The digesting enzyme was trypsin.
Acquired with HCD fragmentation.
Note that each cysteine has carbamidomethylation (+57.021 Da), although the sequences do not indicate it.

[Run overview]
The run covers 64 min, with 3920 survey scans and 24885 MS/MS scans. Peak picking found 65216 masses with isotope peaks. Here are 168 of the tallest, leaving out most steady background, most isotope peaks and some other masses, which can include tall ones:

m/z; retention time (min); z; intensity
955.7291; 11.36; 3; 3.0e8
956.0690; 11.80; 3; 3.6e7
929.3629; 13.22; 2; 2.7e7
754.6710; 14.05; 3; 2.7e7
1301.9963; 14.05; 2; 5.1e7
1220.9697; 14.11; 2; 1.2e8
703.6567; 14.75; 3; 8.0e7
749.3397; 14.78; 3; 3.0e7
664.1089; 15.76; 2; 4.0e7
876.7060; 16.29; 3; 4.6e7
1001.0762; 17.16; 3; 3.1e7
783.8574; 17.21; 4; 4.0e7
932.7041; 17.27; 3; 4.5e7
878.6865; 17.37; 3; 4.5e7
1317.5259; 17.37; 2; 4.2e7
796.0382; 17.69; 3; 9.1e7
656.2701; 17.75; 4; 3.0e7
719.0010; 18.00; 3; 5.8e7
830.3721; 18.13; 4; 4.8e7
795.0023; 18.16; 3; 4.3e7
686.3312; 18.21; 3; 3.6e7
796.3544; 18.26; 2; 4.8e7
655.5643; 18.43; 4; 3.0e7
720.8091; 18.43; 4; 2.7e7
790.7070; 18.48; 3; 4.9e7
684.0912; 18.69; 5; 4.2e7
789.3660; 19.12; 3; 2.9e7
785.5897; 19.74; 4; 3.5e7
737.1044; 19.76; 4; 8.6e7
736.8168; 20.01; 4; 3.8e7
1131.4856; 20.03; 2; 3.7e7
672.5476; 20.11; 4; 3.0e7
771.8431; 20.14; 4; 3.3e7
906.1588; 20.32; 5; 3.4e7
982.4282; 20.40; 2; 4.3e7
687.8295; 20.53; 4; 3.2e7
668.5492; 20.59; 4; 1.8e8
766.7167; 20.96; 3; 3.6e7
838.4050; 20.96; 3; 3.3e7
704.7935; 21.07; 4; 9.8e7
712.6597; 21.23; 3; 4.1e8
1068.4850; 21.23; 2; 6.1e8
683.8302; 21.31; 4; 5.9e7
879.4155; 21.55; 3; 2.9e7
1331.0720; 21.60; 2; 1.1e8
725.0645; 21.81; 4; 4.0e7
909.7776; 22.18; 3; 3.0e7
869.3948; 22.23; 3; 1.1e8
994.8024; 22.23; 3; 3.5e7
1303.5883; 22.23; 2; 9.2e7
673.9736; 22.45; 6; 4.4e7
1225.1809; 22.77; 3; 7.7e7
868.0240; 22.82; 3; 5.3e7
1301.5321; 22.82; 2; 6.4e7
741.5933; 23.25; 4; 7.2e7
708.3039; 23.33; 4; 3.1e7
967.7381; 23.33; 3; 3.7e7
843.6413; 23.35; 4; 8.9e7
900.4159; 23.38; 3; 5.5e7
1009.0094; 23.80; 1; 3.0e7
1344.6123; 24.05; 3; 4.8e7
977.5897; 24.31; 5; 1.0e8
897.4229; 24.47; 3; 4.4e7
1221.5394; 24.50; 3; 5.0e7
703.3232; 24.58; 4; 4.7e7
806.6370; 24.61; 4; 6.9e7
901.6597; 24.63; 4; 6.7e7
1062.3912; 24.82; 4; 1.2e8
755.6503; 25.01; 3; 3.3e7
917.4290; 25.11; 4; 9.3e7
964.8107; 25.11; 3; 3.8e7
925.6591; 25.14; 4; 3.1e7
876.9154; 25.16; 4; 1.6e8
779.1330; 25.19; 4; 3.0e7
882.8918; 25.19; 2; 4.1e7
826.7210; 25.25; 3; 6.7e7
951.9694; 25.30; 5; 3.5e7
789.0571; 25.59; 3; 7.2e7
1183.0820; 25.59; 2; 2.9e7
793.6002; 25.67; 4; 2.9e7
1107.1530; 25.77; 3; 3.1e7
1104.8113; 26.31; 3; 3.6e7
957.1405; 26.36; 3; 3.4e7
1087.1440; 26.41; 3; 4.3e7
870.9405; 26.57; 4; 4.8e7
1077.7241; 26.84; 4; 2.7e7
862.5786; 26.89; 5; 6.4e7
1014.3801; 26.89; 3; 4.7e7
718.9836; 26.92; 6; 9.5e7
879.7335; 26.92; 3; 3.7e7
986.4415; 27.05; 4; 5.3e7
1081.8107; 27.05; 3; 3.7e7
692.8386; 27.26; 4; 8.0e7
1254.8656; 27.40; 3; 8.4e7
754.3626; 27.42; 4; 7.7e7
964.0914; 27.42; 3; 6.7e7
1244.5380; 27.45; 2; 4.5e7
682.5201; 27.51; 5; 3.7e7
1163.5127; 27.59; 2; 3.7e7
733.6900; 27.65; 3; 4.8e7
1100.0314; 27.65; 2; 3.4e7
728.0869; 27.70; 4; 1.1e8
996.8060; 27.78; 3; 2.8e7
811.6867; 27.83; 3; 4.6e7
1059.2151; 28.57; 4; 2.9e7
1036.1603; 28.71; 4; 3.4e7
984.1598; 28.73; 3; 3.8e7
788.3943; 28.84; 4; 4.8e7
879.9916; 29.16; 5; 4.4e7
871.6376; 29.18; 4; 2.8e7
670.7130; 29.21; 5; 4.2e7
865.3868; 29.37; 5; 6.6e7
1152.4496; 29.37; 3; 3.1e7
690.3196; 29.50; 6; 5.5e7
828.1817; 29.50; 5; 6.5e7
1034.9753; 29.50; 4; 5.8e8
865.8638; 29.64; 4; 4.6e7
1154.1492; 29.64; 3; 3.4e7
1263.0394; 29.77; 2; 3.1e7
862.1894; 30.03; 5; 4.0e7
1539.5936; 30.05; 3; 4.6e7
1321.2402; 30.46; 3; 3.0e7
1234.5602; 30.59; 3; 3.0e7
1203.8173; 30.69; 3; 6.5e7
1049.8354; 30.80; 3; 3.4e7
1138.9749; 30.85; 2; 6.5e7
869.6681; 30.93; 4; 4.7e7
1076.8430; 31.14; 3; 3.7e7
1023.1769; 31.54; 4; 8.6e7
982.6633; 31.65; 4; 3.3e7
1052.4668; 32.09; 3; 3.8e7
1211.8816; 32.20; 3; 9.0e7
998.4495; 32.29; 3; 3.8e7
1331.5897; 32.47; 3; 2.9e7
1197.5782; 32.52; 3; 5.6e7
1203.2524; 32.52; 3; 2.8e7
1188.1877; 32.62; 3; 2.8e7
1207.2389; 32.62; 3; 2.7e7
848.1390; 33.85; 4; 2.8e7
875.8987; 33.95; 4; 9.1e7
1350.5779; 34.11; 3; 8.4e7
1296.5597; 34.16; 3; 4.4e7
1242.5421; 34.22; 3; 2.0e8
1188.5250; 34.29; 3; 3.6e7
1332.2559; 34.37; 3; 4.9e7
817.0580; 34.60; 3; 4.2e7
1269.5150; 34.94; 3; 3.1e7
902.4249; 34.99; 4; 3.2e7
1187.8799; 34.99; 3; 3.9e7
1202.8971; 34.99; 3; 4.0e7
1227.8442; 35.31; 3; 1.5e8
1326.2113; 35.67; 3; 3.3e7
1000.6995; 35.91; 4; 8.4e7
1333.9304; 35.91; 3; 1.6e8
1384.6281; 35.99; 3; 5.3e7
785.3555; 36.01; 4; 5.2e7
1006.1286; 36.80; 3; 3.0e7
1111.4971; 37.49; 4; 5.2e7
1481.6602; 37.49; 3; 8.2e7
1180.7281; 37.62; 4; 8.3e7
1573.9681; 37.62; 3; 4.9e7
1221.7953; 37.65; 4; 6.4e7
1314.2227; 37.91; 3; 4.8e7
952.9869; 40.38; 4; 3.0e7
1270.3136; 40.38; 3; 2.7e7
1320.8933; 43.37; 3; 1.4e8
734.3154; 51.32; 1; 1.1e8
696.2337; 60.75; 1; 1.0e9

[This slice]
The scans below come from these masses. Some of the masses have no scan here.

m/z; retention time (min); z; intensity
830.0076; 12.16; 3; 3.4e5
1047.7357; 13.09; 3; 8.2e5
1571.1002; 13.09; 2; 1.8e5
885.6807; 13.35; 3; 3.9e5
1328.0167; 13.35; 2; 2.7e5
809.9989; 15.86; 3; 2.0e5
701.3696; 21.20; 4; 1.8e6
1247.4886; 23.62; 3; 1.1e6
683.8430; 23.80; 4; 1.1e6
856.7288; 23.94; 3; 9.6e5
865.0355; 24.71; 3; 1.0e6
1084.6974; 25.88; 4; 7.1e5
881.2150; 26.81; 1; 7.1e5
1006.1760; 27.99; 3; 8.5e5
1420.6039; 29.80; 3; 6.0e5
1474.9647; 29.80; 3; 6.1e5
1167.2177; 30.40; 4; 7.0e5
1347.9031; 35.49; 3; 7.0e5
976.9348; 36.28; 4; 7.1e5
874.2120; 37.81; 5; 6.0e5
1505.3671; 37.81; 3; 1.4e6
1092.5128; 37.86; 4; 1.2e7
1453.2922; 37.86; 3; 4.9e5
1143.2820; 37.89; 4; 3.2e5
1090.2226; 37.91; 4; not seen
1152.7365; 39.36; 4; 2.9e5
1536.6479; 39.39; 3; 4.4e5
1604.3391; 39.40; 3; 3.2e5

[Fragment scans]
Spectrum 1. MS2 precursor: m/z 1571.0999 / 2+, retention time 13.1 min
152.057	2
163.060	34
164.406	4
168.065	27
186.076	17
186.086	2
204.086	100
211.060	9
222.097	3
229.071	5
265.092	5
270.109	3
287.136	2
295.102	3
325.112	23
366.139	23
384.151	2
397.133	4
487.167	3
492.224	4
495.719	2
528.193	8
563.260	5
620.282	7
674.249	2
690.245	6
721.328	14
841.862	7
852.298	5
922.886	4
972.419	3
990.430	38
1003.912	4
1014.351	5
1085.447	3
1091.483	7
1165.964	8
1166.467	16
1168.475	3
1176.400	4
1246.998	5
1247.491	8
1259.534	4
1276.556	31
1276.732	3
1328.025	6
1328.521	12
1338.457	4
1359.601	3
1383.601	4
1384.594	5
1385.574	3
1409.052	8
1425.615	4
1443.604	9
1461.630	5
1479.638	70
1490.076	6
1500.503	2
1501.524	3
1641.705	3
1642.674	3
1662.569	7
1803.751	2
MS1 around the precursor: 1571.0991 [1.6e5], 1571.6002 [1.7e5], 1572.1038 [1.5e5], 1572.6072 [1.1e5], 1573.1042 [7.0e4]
Best match: N(HexNAc2Hex9)ATPGDTGAGCQK (0.90)
Matched peaks: 492.224 y4+, 563.260 y5+, 620.282 y6+, 721.328 y7+, 990.430 y10+, 495.719 y10++, 1091.483 y11+, 186.086 b2+, 287.136 b3+, 972.419 y10-H2O+, 270.109 b3-NH3+, 168.065 HexNAc-2H2O oxonium, 186.076 HexNAc-H2O oxonium, 204.086 HexNAc oxonium, 366.139 HexHexNAc oxonium, 528.193 Hex2HexNAc oxonium, 841.862 Y2++, 922.886 Y3++, 1003.912 Y4++, 1276.556 Y0+, 1479.638 Y1+

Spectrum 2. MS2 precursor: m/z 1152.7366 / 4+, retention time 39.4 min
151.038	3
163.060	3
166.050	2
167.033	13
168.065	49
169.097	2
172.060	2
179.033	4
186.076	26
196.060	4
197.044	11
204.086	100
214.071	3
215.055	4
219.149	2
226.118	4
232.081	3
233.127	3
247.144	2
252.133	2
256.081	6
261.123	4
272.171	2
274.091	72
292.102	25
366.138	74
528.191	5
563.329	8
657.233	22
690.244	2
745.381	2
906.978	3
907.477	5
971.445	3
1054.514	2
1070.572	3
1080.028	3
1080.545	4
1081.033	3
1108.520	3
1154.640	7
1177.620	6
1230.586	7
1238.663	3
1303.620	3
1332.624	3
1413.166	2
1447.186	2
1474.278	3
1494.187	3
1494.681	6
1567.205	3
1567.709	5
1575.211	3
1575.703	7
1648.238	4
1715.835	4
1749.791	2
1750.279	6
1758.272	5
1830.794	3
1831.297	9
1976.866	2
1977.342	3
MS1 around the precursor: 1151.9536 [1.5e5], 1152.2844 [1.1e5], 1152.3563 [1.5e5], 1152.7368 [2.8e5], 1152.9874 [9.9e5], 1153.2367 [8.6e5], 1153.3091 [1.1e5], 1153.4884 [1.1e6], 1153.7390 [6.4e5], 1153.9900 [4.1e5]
Best match: unidentified

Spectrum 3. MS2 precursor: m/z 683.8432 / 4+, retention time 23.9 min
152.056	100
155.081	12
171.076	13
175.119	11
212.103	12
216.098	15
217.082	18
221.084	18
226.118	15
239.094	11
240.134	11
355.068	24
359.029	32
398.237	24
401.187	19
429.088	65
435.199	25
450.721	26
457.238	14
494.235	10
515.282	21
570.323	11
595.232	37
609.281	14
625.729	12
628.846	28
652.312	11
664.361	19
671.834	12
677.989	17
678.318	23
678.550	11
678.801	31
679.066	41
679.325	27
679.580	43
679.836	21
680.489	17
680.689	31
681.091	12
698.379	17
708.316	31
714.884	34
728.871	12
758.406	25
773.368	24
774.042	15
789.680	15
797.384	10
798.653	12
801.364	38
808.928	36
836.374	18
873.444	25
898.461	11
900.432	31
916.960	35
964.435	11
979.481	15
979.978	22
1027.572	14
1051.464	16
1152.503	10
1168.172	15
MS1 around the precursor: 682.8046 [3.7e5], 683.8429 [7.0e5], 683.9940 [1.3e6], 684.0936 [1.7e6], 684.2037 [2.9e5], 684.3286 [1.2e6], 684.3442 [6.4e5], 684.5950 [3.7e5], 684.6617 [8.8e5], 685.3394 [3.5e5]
Best match: NQRPSSMVSETSTAGTASTLEAKPGPK (0.90)
Matched peaks: 398.237 y4+, 1027.572 y10+, 628.846 y13++, 664.361 y14++, 714.884 y15++, 758.406 y16++, 808.928 y17++, 873.444 y18++, 916.960 y19++, 801.364 b7+, 401.187 b7++, 900.432 b8+, 450.721 b8++, 494.235 b9++, 609.281 b11++, 652.312 b6-H2O+, 773.368 a7+, 679.580 parent-NH3++++, 679.836 parent-NH3++++ isotope
Probable second peptide in the scan: NKDVLQAETSQQLCCQK, 3+, precursor 683.99. Ions: 435.199 y3+, 457.238 b4+, 570.323 b5+, 595.232 y4+, 698.379 b6+, 708.316 y5+, 836.374 y6+, 898.461 b8+, 964.435 y7+, 1051.464 y8+, 1152.503 y9+

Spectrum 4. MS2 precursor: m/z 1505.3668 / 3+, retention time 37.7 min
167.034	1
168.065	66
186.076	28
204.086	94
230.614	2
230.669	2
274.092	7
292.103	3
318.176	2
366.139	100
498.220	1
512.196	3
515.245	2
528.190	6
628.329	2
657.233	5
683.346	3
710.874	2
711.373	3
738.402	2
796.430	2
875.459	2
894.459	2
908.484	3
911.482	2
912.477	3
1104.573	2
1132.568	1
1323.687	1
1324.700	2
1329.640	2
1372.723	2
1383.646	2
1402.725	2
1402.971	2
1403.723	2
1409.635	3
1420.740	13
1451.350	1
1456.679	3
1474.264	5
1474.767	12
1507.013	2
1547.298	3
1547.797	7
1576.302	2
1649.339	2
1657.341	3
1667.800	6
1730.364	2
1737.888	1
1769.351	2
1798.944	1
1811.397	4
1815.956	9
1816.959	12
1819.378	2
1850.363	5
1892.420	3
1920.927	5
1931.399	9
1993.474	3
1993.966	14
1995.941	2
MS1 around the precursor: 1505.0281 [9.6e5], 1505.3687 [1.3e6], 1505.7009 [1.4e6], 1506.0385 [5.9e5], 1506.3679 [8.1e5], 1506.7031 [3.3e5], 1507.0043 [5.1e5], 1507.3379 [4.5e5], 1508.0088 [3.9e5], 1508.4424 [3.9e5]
Best match: IADTNITSIPQGLPPSLTELHLDGNK carrying about 1769 Da of N-glycan of unsettled composition, taking the precursor as the M+1 isotope peak (0.90)
Matched peaks: 318.176 y3+, 683.346 y6+, 796.430 y7+, 1323.687 y12+, 1420.740 y13+, 710.874 y13++, 1815.956 y17+, 908.484 y17++, 515.245 b5+, 628.329 b6+, 1324.700 b13+, 1402.725 y13-H2O+, 1403.723 y13-NH3+, 1798.944 y17-NH3+, 498.220 b5-NH3+, 911.482 b9-H2O+, 168.065 HexNAc-2H2O oxonium, 186.076 HexNAc-H2O oxonium, 204.086 HexNAc oxonium, 366.139 HexHexNAc oxonium, 512.196 HexHexNAcFuc oxonium, 528.190 Hex2HexNAc oxonium, 1372.723 Y0++, 1474.264 Y1++, 1547.298 Y1+Fuc++, 711.373 y13++ isotope, 1474.767 Y1++ isotope, 1547.797 Y1+Fuc++ isotope, 1816.959 y17+ isotope

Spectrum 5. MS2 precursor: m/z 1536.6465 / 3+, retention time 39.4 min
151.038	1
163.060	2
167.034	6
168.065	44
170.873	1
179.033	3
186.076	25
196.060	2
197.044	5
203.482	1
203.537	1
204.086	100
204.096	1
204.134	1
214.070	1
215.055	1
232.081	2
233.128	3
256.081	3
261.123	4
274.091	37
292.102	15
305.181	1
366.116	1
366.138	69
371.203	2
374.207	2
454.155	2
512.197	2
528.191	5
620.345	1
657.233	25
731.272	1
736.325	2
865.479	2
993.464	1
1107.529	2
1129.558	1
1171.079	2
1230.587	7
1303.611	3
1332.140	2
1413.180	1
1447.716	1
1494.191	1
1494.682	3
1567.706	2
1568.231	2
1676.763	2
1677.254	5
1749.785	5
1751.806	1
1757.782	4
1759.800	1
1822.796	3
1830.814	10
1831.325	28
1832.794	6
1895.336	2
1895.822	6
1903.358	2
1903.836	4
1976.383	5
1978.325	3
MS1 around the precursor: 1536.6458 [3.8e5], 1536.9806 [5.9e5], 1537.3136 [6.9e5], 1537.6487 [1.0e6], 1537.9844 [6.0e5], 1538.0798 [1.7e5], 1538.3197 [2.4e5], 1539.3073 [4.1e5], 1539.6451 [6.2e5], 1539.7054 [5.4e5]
Best match: VFPYISVMVNN(HexNAc4Hex5Fuc1NeuAc2)GSLSYDHSK (0.90)
Matched peaks: 371.203 y3+, 736.325 y6+, 993.464 y9+, 620.345 b5+, 1303.611 y12-NH3+, 168.065 HexNAc-2H2O oxonium, 186.076 HexNAc-H2O oxonium, 204.086 HexNAc oxonium, 274.091 NeuAc-H2O oxonium, 292.102 NeuAc oxonium, 366.138 HexHexNAc oxonium, 512.197 HexHexNAcFuc oxonium, 528.191 Hex2HexNAc oxonium, 657.233 HexHexNAcNeuAc oxonium, 1230.587 Y1++, 1332.140 Y2++, 1413.180 Y3++, 1494.191 Y4++, 233.128 internal-PY-CO, 261.123 internal-PY, 374.207 internal-PYI, 1494.682 Y4++ isotope

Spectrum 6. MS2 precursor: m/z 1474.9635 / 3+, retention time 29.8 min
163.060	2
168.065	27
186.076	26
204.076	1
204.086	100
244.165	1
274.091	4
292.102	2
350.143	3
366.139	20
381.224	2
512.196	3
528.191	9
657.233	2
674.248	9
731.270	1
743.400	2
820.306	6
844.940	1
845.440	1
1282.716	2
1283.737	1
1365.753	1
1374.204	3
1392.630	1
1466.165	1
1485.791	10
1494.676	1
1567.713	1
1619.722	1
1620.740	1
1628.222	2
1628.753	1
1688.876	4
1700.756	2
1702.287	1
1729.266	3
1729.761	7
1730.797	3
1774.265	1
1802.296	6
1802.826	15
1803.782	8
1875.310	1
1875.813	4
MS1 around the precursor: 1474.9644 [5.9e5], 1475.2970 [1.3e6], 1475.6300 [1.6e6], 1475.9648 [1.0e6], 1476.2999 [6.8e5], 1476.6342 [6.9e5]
Best match: AEFNITLIHPK with an N-glycan of about 3139 Da, composition not settled, taking the precursor as the M+1 isotope peak (0.90)
Matched peaks: 244.165 y2+, 381.224 y3+, 168.065 HexNAc-2H2O oxonium, 186.076 HexNAc-H2O oxonium, 204.086 HexNAc oxonium, 274.091 NeuAc-H2O oxonium, 292.102 NeuAc oxonium, 366.139 HexHexNAc oxonium, 512.196 HexHexNAcFuc oxonium, 528.191 Hex2HexNAc oxonium, 657.233 HexHexNAcNeuAc oxonium, 743.400 Y1++, 844.940 Y2++, 1282.716 Y0+, 1485.791 Y1+, 1688.876 Y2+, 845.440 Y2++ isotope

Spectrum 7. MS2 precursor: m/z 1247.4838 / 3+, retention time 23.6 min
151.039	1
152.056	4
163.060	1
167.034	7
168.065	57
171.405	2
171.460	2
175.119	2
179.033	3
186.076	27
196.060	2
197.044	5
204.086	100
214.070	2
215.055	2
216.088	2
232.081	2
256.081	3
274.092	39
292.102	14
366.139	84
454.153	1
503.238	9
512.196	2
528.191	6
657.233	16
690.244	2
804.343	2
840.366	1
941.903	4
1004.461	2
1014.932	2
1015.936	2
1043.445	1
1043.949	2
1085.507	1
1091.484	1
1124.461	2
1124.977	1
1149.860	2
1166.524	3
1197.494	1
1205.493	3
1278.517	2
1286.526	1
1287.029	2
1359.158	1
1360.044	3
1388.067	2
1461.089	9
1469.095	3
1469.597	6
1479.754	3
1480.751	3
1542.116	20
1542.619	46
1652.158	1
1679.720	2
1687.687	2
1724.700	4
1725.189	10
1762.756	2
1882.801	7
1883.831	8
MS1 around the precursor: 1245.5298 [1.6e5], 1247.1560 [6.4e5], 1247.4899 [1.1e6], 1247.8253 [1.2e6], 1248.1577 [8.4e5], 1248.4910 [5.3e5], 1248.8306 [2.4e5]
Best match: CKGNESSLWDCPAR plus an N-glycan near 2060 Da; its composition is open, taking the precursor as the M+1 isotope peak (0.90)
Matched peaks: 175.119 y1+, 503.238 y4+, 804.343 y6+, 1004.461 y8+, 1091.484 y9+, 168.065 HexNAc-2H2O oxonium, 186.076 HexNAc-H2O oxonium, 204.086 HexNAc oxonium, 274.092 NeuAc-H2O oxonium, 292.102 NeuAc oxonium, 366.139 HexHexNAc oxonium, 512.196 HexHexNAcFuc oxonium, 528.191 Hex2HexNAc oxonium, 657.233 HexHexNAcNeuAc oxonium, 840.366 Y0++, 941.903 Y1++, 1014.932 Y1+Fuc++, 1043.445 Y2++, 1124.461 Y3++, 1205.493 Y4++, 1286.526 Y5++, 1679.720 Y0+, 1882.801 Y1+, 1043.949 Y2++ isotope, 1287.029 Y5++ isotope

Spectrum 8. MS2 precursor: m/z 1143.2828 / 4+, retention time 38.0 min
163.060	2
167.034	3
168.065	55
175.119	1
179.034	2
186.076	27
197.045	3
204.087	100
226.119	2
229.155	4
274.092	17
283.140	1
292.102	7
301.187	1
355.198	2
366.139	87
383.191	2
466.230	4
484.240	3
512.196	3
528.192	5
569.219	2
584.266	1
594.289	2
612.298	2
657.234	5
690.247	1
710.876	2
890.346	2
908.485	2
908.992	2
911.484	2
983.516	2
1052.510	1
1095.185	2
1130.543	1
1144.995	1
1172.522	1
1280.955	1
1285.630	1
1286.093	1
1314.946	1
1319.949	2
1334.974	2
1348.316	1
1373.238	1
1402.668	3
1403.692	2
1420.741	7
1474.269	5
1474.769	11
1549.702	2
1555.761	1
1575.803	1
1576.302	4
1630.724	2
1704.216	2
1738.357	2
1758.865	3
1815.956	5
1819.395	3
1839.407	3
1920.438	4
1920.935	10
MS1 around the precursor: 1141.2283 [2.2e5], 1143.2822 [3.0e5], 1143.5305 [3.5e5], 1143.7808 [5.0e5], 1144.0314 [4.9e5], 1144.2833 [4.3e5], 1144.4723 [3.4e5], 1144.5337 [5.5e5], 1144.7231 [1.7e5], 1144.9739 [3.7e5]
Best match: unidentified

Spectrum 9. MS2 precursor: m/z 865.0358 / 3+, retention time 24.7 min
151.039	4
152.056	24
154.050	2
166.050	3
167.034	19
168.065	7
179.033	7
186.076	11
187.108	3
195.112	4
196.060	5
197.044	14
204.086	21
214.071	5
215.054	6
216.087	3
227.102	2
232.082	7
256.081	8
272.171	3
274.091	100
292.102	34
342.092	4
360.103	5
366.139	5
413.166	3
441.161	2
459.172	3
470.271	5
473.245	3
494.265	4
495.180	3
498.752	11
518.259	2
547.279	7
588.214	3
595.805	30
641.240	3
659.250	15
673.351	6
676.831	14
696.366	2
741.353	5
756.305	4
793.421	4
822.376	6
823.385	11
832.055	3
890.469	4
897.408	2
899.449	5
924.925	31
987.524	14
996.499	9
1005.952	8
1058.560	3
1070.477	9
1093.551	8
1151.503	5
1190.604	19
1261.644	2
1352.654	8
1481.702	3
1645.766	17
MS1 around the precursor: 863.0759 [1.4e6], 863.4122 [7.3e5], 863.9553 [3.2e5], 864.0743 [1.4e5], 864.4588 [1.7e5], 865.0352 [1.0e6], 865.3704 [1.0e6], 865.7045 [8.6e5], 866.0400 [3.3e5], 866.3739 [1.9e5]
Best match: EDDVEAPPPPEPT(O-HexNAc1Hex1NeuAc2)PR (0.90)
Matched peaks: 272.171 y2+, 470.271 y4+, 696.366 y6+, 793.421 y7+, 890.469 y8+, 987.524 y9+, 494.265 y9++, 1058.560 y10+, 360.103 b3+, 459.172 b4+, 588.214 b5+, 659.250 b6+, 756.305 b7+, 342.092 b3-H2O+, 441.161 b4-H2O+, 641.240 b6-H2O+, 168.065 HexNAc-2H2O oxonium, 186.076 HexNAc-H2O oxonium, 204.086 HexNAc oxonium, 274.091 NeuAc-H2O oxonium, 292.102 NeuAc oxonium, 366.139 HexHexNAc oxonium, 823.385 Y0++, 924.925 Y1++, 1645.766 Y0+, 195.112 internal-PP, 227.102 internal-PE, 518.259 internal-PPPPE

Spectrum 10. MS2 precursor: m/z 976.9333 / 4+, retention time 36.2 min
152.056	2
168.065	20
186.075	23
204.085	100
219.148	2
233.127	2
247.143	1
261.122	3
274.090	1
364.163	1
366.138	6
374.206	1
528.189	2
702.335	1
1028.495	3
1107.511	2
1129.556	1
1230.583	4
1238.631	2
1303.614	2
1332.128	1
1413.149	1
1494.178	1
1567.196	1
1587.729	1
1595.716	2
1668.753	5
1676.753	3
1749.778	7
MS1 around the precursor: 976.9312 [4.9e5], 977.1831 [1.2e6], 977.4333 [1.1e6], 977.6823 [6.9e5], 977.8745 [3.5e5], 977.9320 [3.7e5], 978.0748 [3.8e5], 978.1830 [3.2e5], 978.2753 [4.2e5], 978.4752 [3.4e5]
Best match: unassigned

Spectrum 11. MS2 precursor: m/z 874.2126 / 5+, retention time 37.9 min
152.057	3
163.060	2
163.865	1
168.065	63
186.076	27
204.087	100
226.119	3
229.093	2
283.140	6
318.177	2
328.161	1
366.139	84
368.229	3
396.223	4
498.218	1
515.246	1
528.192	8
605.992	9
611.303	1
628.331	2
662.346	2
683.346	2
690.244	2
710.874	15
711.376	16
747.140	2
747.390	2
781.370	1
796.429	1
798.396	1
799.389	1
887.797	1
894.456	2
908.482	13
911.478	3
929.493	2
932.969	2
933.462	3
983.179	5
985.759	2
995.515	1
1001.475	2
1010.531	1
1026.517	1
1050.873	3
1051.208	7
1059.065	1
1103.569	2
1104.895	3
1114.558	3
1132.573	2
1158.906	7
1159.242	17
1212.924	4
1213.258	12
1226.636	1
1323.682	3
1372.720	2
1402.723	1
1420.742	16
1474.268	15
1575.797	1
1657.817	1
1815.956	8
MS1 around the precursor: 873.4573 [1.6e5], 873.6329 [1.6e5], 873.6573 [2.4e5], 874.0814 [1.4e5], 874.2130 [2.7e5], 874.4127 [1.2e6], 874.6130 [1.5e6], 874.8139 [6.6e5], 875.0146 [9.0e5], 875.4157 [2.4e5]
Best match: IADTN(HexNAc4Hex5)ITSIPQGLPPSLTELHLDGNK (0.90)
Matched peaks: 318.177 y3+, 683.346 y6+, 796.429 y7+, 1026.517 y9+, 1226.636 y11+, 1323.682 y12+, 662.346 y12++, 1420.742 y13+, 710.874 y13++, 1815.956 y17+, 908.482 y17++, 605.992 y17+++, 1059.065 y20++, 515.246 b5+, 628.331 b6+, 929.493 b9+, 1402.723 y13-H2O+, 498.218 b5-NH3+, 611.303 b6-NH3+, 798.396 b8-H2O+, 799.389 b8-NH3+, 911.478 b9-H2O+, 168.065 HexNAc-2H2O oxonium, 186.076 HexNAc-H2O oxonium, 204.087 HexNAc oxonium, 366.139 HexHexNAc oxonium, 528.192 Hex2HexNAc oxonium, 983.179 Y1+++, 1050.873 Y2+++, 1104.895 Y3+++, 1158.906 Y4+++, 1212.924 Y5+++, 1372.720 Y0++, 1474.268 Y1++, 1575.797 Y2++, 226.119 internal-PQ, 283.140 internal-PQG, 396.223 internal-IPQG, 711.376 y13++ isotope, 1051.208 Y2+++ isotope, 1159.242 Y4+++ isotope, 1213.258 Y5+++ isotope

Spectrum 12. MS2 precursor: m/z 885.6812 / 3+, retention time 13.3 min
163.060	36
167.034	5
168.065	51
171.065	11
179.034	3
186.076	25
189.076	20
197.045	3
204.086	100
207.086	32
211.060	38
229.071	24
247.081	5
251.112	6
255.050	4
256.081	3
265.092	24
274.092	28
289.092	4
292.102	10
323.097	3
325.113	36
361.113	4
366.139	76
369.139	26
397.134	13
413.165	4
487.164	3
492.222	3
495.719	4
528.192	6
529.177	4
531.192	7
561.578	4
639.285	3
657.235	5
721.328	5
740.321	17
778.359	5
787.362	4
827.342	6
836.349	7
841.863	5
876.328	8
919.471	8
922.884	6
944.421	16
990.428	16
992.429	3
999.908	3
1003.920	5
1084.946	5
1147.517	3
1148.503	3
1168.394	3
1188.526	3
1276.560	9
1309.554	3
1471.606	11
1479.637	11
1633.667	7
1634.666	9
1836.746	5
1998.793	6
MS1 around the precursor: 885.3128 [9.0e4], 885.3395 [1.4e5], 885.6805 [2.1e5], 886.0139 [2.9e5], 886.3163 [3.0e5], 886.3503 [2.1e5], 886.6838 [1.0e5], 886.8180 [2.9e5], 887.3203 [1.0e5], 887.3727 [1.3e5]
Best match: NATPGDTGAGCQK with an N-glycan of about 1378 Da, composition not settled (0.90)
Matched peaks: 492.222 y4+, 721.328 y7+, 836.349 y8+, 990.428 y10+, 495.719 y10++, 168.065 HexNAc-2H2O oxonium, 186.076 HexNAc-H2O oxonium, 204.086 HexNAc oxonium, 366.139 HexHexNAc oxonium, 528.192 Hex2HexNAc oxonium, 561.578 Y2+++, 740.321 Y1++, 841.863 Y2++, 922.884 Y3++, 1003.920 Y4++, 1084.946 Y5++, 1276.560 Y0+, 1479.637 Y1+

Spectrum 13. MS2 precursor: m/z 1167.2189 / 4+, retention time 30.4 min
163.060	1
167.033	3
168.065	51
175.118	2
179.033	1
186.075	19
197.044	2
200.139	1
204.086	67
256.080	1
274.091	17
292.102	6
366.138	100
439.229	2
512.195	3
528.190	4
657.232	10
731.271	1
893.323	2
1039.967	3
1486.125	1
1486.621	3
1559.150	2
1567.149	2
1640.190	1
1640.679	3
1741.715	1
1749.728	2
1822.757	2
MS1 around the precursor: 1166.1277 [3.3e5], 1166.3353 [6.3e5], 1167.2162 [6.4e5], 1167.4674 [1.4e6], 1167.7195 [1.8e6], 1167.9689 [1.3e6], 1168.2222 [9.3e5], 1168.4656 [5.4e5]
Best match: no peptide assigned

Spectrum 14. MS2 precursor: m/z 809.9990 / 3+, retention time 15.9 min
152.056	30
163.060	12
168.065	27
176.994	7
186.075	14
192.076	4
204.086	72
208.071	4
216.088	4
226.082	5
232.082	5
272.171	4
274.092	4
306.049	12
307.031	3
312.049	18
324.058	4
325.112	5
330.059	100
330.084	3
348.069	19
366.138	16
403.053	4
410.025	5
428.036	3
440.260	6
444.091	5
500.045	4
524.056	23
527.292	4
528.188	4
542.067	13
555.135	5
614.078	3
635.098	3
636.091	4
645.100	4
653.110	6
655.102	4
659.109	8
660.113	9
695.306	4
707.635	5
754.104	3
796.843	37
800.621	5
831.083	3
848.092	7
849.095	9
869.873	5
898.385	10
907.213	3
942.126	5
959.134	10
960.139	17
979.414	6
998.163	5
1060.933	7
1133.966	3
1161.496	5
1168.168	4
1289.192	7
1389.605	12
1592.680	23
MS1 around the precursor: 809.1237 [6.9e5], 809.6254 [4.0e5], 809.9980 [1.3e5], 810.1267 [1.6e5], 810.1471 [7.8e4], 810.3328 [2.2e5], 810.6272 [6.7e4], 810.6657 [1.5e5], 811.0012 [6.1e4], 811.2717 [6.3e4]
Best match: VESGEN(HexNAc2Hex3Fuc1)CSSPAPR (0.90)
Matched peaks: 272.171 y2+, 440.260 y4+, 527.292 y5+, 1161.496 y11+, 168.065 HexNAc-2H2O oxonium, 186.075 HexNAc-H2O oxonium, 204.086 HexNAc oxonium, 366.138 HexHexNAc oxonium, 528.188 Hex2HexNAc oxonium, 695.306 Y0++, 796.843 Y1++, 869.873 Y1+Fuc++, 898.385 Y2++, 979.414 Y3++, 1389.605 Y0+, 1592.680 Y1+

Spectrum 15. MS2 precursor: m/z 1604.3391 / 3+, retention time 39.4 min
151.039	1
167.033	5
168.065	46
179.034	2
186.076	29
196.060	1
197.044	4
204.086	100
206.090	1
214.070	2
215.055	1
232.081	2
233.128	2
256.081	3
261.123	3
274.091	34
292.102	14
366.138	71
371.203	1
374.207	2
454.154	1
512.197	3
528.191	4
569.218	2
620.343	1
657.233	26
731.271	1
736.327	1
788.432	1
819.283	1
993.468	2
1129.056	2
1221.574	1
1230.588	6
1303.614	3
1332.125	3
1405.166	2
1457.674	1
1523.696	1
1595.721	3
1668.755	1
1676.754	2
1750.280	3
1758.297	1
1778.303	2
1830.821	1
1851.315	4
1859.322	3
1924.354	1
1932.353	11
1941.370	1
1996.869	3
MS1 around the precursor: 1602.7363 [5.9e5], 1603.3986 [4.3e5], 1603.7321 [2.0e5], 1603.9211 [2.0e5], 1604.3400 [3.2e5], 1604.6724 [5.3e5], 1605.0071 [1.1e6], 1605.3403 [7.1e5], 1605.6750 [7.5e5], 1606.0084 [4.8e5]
Best match: VFPYISVMVNN(HexNAc5Hex5Fuc1NeuAc2)GSLSYDHSK (0.90)
Matched peaks: 371.203 y3+, 736.327 y6+, 993.468 y9+, 1221.574 y11+, 620.343 b5+, 1303.614 y12-NH3+, 788.432 b7-H2O+, 168.065 HexNAc-2H2O oxonium, 186.076 HexNAc-H2O oxonium, 204.086 HexNAc oxonium, 274.091 NeuAc-H2O oxonium, 292.102 NeuAc oxonium, 366.138 HexHexNAc oxonium, 512.197 HexHexNAcFuc oxonium, 528.191 Hex2HexNAc oxonium, 657.233 HexHexNAcNeuAc oxonium, 1129.056 Y0++, 1230.588 Y1++, 1332.125 Y2++, 1405.166 Y2+Fuc++, 233.128 internal-PY-CO, 261.123 internal-PY, 374.207 internal-PYI

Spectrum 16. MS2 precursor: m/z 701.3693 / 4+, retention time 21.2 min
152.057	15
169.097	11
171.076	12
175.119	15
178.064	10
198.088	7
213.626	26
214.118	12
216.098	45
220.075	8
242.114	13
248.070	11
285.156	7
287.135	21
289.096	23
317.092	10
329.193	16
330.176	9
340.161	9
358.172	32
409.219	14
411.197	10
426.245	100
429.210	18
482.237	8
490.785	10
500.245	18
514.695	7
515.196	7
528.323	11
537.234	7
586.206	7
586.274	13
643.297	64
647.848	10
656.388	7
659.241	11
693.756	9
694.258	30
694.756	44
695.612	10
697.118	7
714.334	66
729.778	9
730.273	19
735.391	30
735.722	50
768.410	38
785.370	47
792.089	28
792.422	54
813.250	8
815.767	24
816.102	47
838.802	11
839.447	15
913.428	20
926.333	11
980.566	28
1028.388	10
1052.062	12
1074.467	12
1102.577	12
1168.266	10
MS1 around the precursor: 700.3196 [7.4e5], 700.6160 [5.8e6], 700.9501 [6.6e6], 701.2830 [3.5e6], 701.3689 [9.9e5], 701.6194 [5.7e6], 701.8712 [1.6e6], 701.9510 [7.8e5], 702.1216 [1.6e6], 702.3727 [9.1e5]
Best match: SGAAAAAVTTETAQHAQGAKPQVQPQKR (0.90)
Matched peaks: 175.119 y1+, 528.323 y4+, 656.388 y5+, 980.566 y8+, 490.785 y8++, 1052.062 y19++, 1102.577 y20++, 735.391 y20+++, 768.410 y21+++, 792.089 y22+++, 815.767 y23+++, 839.447 y24+++, 216.098 b3+, 287.135 b4+, 358.172 b5+, 429.210 b6+, 500.245 b7+, 198.088 b3-H2O+, 340.161 b5-H2O+, 411.197 b6-H2O+, 482.237 b7-H2O+, 330.176 a5+, 697.118 parent-NH3++++, 214.118 internal-AAA, 285.156 internal-AAAA, 735.722 y20+++ isotope, 792.422 y22+++ isotope, 816.102 y23+++ isotope
Probable second peptide in the scan: CSCSSSSGLTCQAAGCPPGR, 3+, precursor 700.62. Ions: 248.070 b2+, 329.193 y3+, 426.245 y4+, 586.274 y5+, 643.297 y6+, 714.334 y7+, 785.370 y8+, 813.250 b8+, 913.428 y9+, 926.333 b9+

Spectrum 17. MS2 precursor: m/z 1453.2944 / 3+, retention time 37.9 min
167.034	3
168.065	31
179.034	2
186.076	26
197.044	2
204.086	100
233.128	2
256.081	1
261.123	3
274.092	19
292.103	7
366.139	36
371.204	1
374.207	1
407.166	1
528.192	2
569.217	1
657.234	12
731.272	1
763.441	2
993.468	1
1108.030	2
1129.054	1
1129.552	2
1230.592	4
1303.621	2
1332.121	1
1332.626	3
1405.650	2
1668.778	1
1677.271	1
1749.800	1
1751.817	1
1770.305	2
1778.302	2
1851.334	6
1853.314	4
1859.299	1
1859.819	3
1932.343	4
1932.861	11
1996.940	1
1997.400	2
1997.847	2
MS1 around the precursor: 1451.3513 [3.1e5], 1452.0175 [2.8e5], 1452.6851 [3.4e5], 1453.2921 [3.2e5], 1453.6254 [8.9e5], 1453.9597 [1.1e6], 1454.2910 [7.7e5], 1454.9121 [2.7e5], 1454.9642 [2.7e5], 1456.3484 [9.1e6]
Best match: unknown

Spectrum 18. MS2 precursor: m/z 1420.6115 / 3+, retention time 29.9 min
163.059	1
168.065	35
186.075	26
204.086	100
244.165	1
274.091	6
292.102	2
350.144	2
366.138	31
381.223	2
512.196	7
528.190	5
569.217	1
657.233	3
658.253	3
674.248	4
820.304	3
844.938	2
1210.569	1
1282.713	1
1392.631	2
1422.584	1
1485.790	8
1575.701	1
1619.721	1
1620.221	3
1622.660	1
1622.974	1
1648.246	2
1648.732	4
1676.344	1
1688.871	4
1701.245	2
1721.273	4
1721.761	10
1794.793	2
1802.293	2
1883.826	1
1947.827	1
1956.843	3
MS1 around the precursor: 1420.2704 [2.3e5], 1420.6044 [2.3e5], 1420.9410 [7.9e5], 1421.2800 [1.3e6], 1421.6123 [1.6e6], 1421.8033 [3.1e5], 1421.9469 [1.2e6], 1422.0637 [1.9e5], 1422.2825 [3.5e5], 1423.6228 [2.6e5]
Best match: AEFNITLIHPK with an N-glycan of about 2977 Da, composition not settled (0.90)
Matched peaks: 244.165 y2+, 381.223 y3+, 168.065 HexNAc-2H2O oxonium, 186.075 HexNAc-H2O oxonium, 204.086 HexNAc oxonium, 274.091 NeuAc-H2O oxonium, 292.102 NeuAc oxonium, 366.138 HexHexNAc oxonium, 512.196 HexHexNAcFuc oxonium, 528.190 Hex2HexNAc oxonium, 657.233 HexHexNAcNeuAc oxonium, 844.938 Y2++, 1282.713 Y0+, 1485.790 Y1+, 1688.871 Y2+

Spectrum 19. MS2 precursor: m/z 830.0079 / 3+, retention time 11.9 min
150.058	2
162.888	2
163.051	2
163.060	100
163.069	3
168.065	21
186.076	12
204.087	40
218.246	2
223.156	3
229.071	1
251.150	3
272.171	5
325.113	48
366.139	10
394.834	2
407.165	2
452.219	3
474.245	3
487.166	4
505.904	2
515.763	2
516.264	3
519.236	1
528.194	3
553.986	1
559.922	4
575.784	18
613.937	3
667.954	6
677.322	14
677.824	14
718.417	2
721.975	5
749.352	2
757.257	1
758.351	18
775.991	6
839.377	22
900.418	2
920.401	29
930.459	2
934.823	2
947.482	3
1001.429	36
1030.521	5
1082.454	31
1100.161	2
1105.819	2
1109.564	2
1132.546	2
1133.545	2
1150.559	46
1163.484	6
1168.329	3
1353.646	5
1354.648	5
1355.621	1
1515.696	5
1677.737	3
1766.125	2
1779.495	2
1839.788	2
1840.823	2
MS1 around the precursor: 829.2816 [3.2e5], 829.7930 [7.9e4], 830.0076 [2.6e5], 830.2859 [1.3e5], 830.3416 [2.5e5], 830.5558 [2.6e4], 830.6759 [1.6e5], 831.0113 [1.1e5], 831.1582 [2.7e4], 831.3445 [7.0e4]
Best match: HLN(HexNAc2Hex7)SSHPR (0.90)
Matched peaks: 272.171 y2+, 251.150 b2+, 452.219 b4+, 223.156 a2+, 168.065 HexNAc-2H2O oxonium, 186.076 HexNAc-H2O oxonium, 204.087 HexNAc oxonium, 366.139 HexHexNAc oxonium, 474.245 Y0++, 505.904 Y3+++, 528.194 Hex2HexNAc oxonium, 559.922 Y4+++, 575.784 Y1++, 613.937 Y5+++, 677.322 Y2++, 758.351 Y3++, 839.377 Y4++, 920.401 Y5++, 947.482 Y0+, 1150.559 Y1+, 1353.646 Y2+, 1515.696 Y3+, 1677.737 Y4+, 1839.788 Y5+, 677.824 Y2++ isotope, 1354.648 Y2+ isotope

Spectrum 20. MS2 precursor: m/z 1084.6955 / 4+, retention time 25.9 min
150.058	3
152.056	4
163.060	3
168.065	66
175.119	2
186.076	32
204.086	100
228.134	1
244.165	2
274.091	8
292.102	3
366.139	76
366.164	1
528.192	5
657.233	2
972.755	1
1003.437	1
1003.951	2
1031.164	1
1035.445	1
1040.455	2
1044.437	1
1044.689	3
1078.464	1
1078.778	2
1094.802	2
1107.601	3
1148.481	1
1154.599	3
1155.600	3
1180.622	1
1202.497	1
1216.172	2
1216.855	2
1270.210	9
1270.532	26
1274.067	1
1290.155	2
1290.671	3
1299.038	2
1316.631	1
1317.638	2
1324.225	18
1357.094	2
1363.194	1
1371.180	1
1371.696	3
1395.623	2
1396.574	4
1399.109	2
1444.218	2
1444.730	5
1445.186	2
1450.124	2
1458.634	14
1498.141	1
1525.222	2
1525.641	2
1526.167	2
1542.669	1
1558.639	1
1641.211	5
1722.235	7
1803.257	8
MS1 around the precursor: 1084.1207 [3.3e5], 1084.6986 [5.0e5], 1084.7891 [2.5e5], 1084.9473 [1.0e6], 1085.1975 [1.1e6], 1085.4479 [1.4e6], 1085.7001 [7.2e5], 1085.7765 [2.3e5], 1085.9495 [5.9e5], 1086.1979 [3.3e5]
Best match: not identified

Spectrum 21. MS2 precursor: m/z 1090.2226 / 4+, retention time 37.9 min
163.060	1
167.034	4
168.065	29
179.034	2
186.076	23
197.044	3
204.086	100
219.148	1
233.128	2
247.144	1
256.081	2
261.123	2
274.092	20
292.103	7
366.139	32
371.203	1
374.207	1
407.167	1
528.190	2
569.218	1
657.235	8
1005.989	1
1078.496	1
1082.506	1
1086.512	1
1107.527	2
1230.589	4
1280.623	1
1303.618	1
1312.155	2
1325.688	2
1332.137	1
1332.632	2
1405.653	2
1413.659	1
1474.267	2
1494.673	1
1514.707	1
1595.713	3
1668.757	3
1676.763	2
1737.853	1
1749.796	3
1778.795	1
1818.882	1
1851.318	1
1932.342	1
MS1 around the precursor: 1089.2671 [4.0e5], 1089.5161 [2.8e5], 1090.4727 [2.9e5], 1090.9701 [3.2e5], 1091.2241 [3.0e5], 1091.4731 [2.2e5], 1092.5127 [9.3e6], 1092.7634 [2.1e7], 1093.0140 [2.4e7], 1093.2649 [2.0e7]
Best match: unidentified

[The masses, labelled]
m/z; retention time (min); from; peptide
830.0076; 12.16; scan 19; HLN(HexNAc2Hex7)SSHPR
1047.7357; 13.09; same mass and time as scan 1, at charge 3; N(HexNAc2Hex9)ATPGDTGAGCQK
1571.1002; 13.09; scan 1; N(HexNAc2Hex9)ATPGDTGAGCQK
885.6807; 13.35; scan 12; NATPGDTGAGCQK carrying about 1378 Da of N-glycan of unsettled composition
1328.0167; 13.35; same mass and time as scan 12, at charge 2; NATPGDTGAGCQK carrying about 1378 Da of N-glycan of unsettled composition
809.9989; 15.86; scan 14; VESGEN(HexNAc2Hex3Fuc1)CSSPAPR
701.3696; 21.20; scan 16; SGAAAAAVTTETAQHAQGAKPQVQPQKR
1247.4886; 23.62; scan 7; CKGNESSLWDCPAR plus an N-glycan near 2060 Da; its composition is open, taking the precursor as the M+1 isotope peak
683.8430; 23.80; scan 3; NQRPSSMVSETSTAGTASTLEAKPGPK
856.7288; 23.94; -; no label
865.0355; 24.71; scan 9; EDDVEAPPPPEPT(O-HexNAc1Hex1NeuAc2)PR
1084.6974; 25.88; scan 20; no label
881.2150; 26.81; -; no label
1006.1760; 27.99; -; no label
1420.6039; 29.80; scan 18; AEFNITLIHPK, glycosylated (about 2977 Da of glycan, composition uncertain)
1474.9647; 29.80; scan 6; AEFNITLIHPK plus an N-glycan near 3139 Da; its composition is open, taking the precursor as the M+1 isotope peak
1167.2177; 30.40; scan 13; no label
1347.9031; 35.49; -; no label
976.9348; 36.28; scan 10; no label
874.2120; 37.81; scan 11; IADTN(HexNAc4Hex5)ITSIPQGLPPSLTELHLDGNK
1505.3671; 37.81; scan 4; IADTNITSIPQGLPPSLTELHLDGNK carrying about 1769 Da of N-glycan of unsettled composition, taking the precursor as the M+1 isotope peak
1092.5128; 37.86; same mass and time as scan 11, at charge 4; IADTN(HexNAc4Hex5)ITSIPQGLPPSLTELHLDGNK
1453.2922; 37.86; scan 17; no label
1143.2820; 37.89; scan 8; no label
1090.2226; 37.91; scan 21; no label
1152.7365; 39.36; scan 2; no label
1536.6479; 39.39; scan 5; VFPYISVMVNN(HexNAc4Hex5Fuc1NeuAc2)GSLSYDHSK
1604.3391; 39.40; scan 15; VFPYISVMVNN(HexNAc5Hex5Fuc1NeuAc2)GSLSYDHSK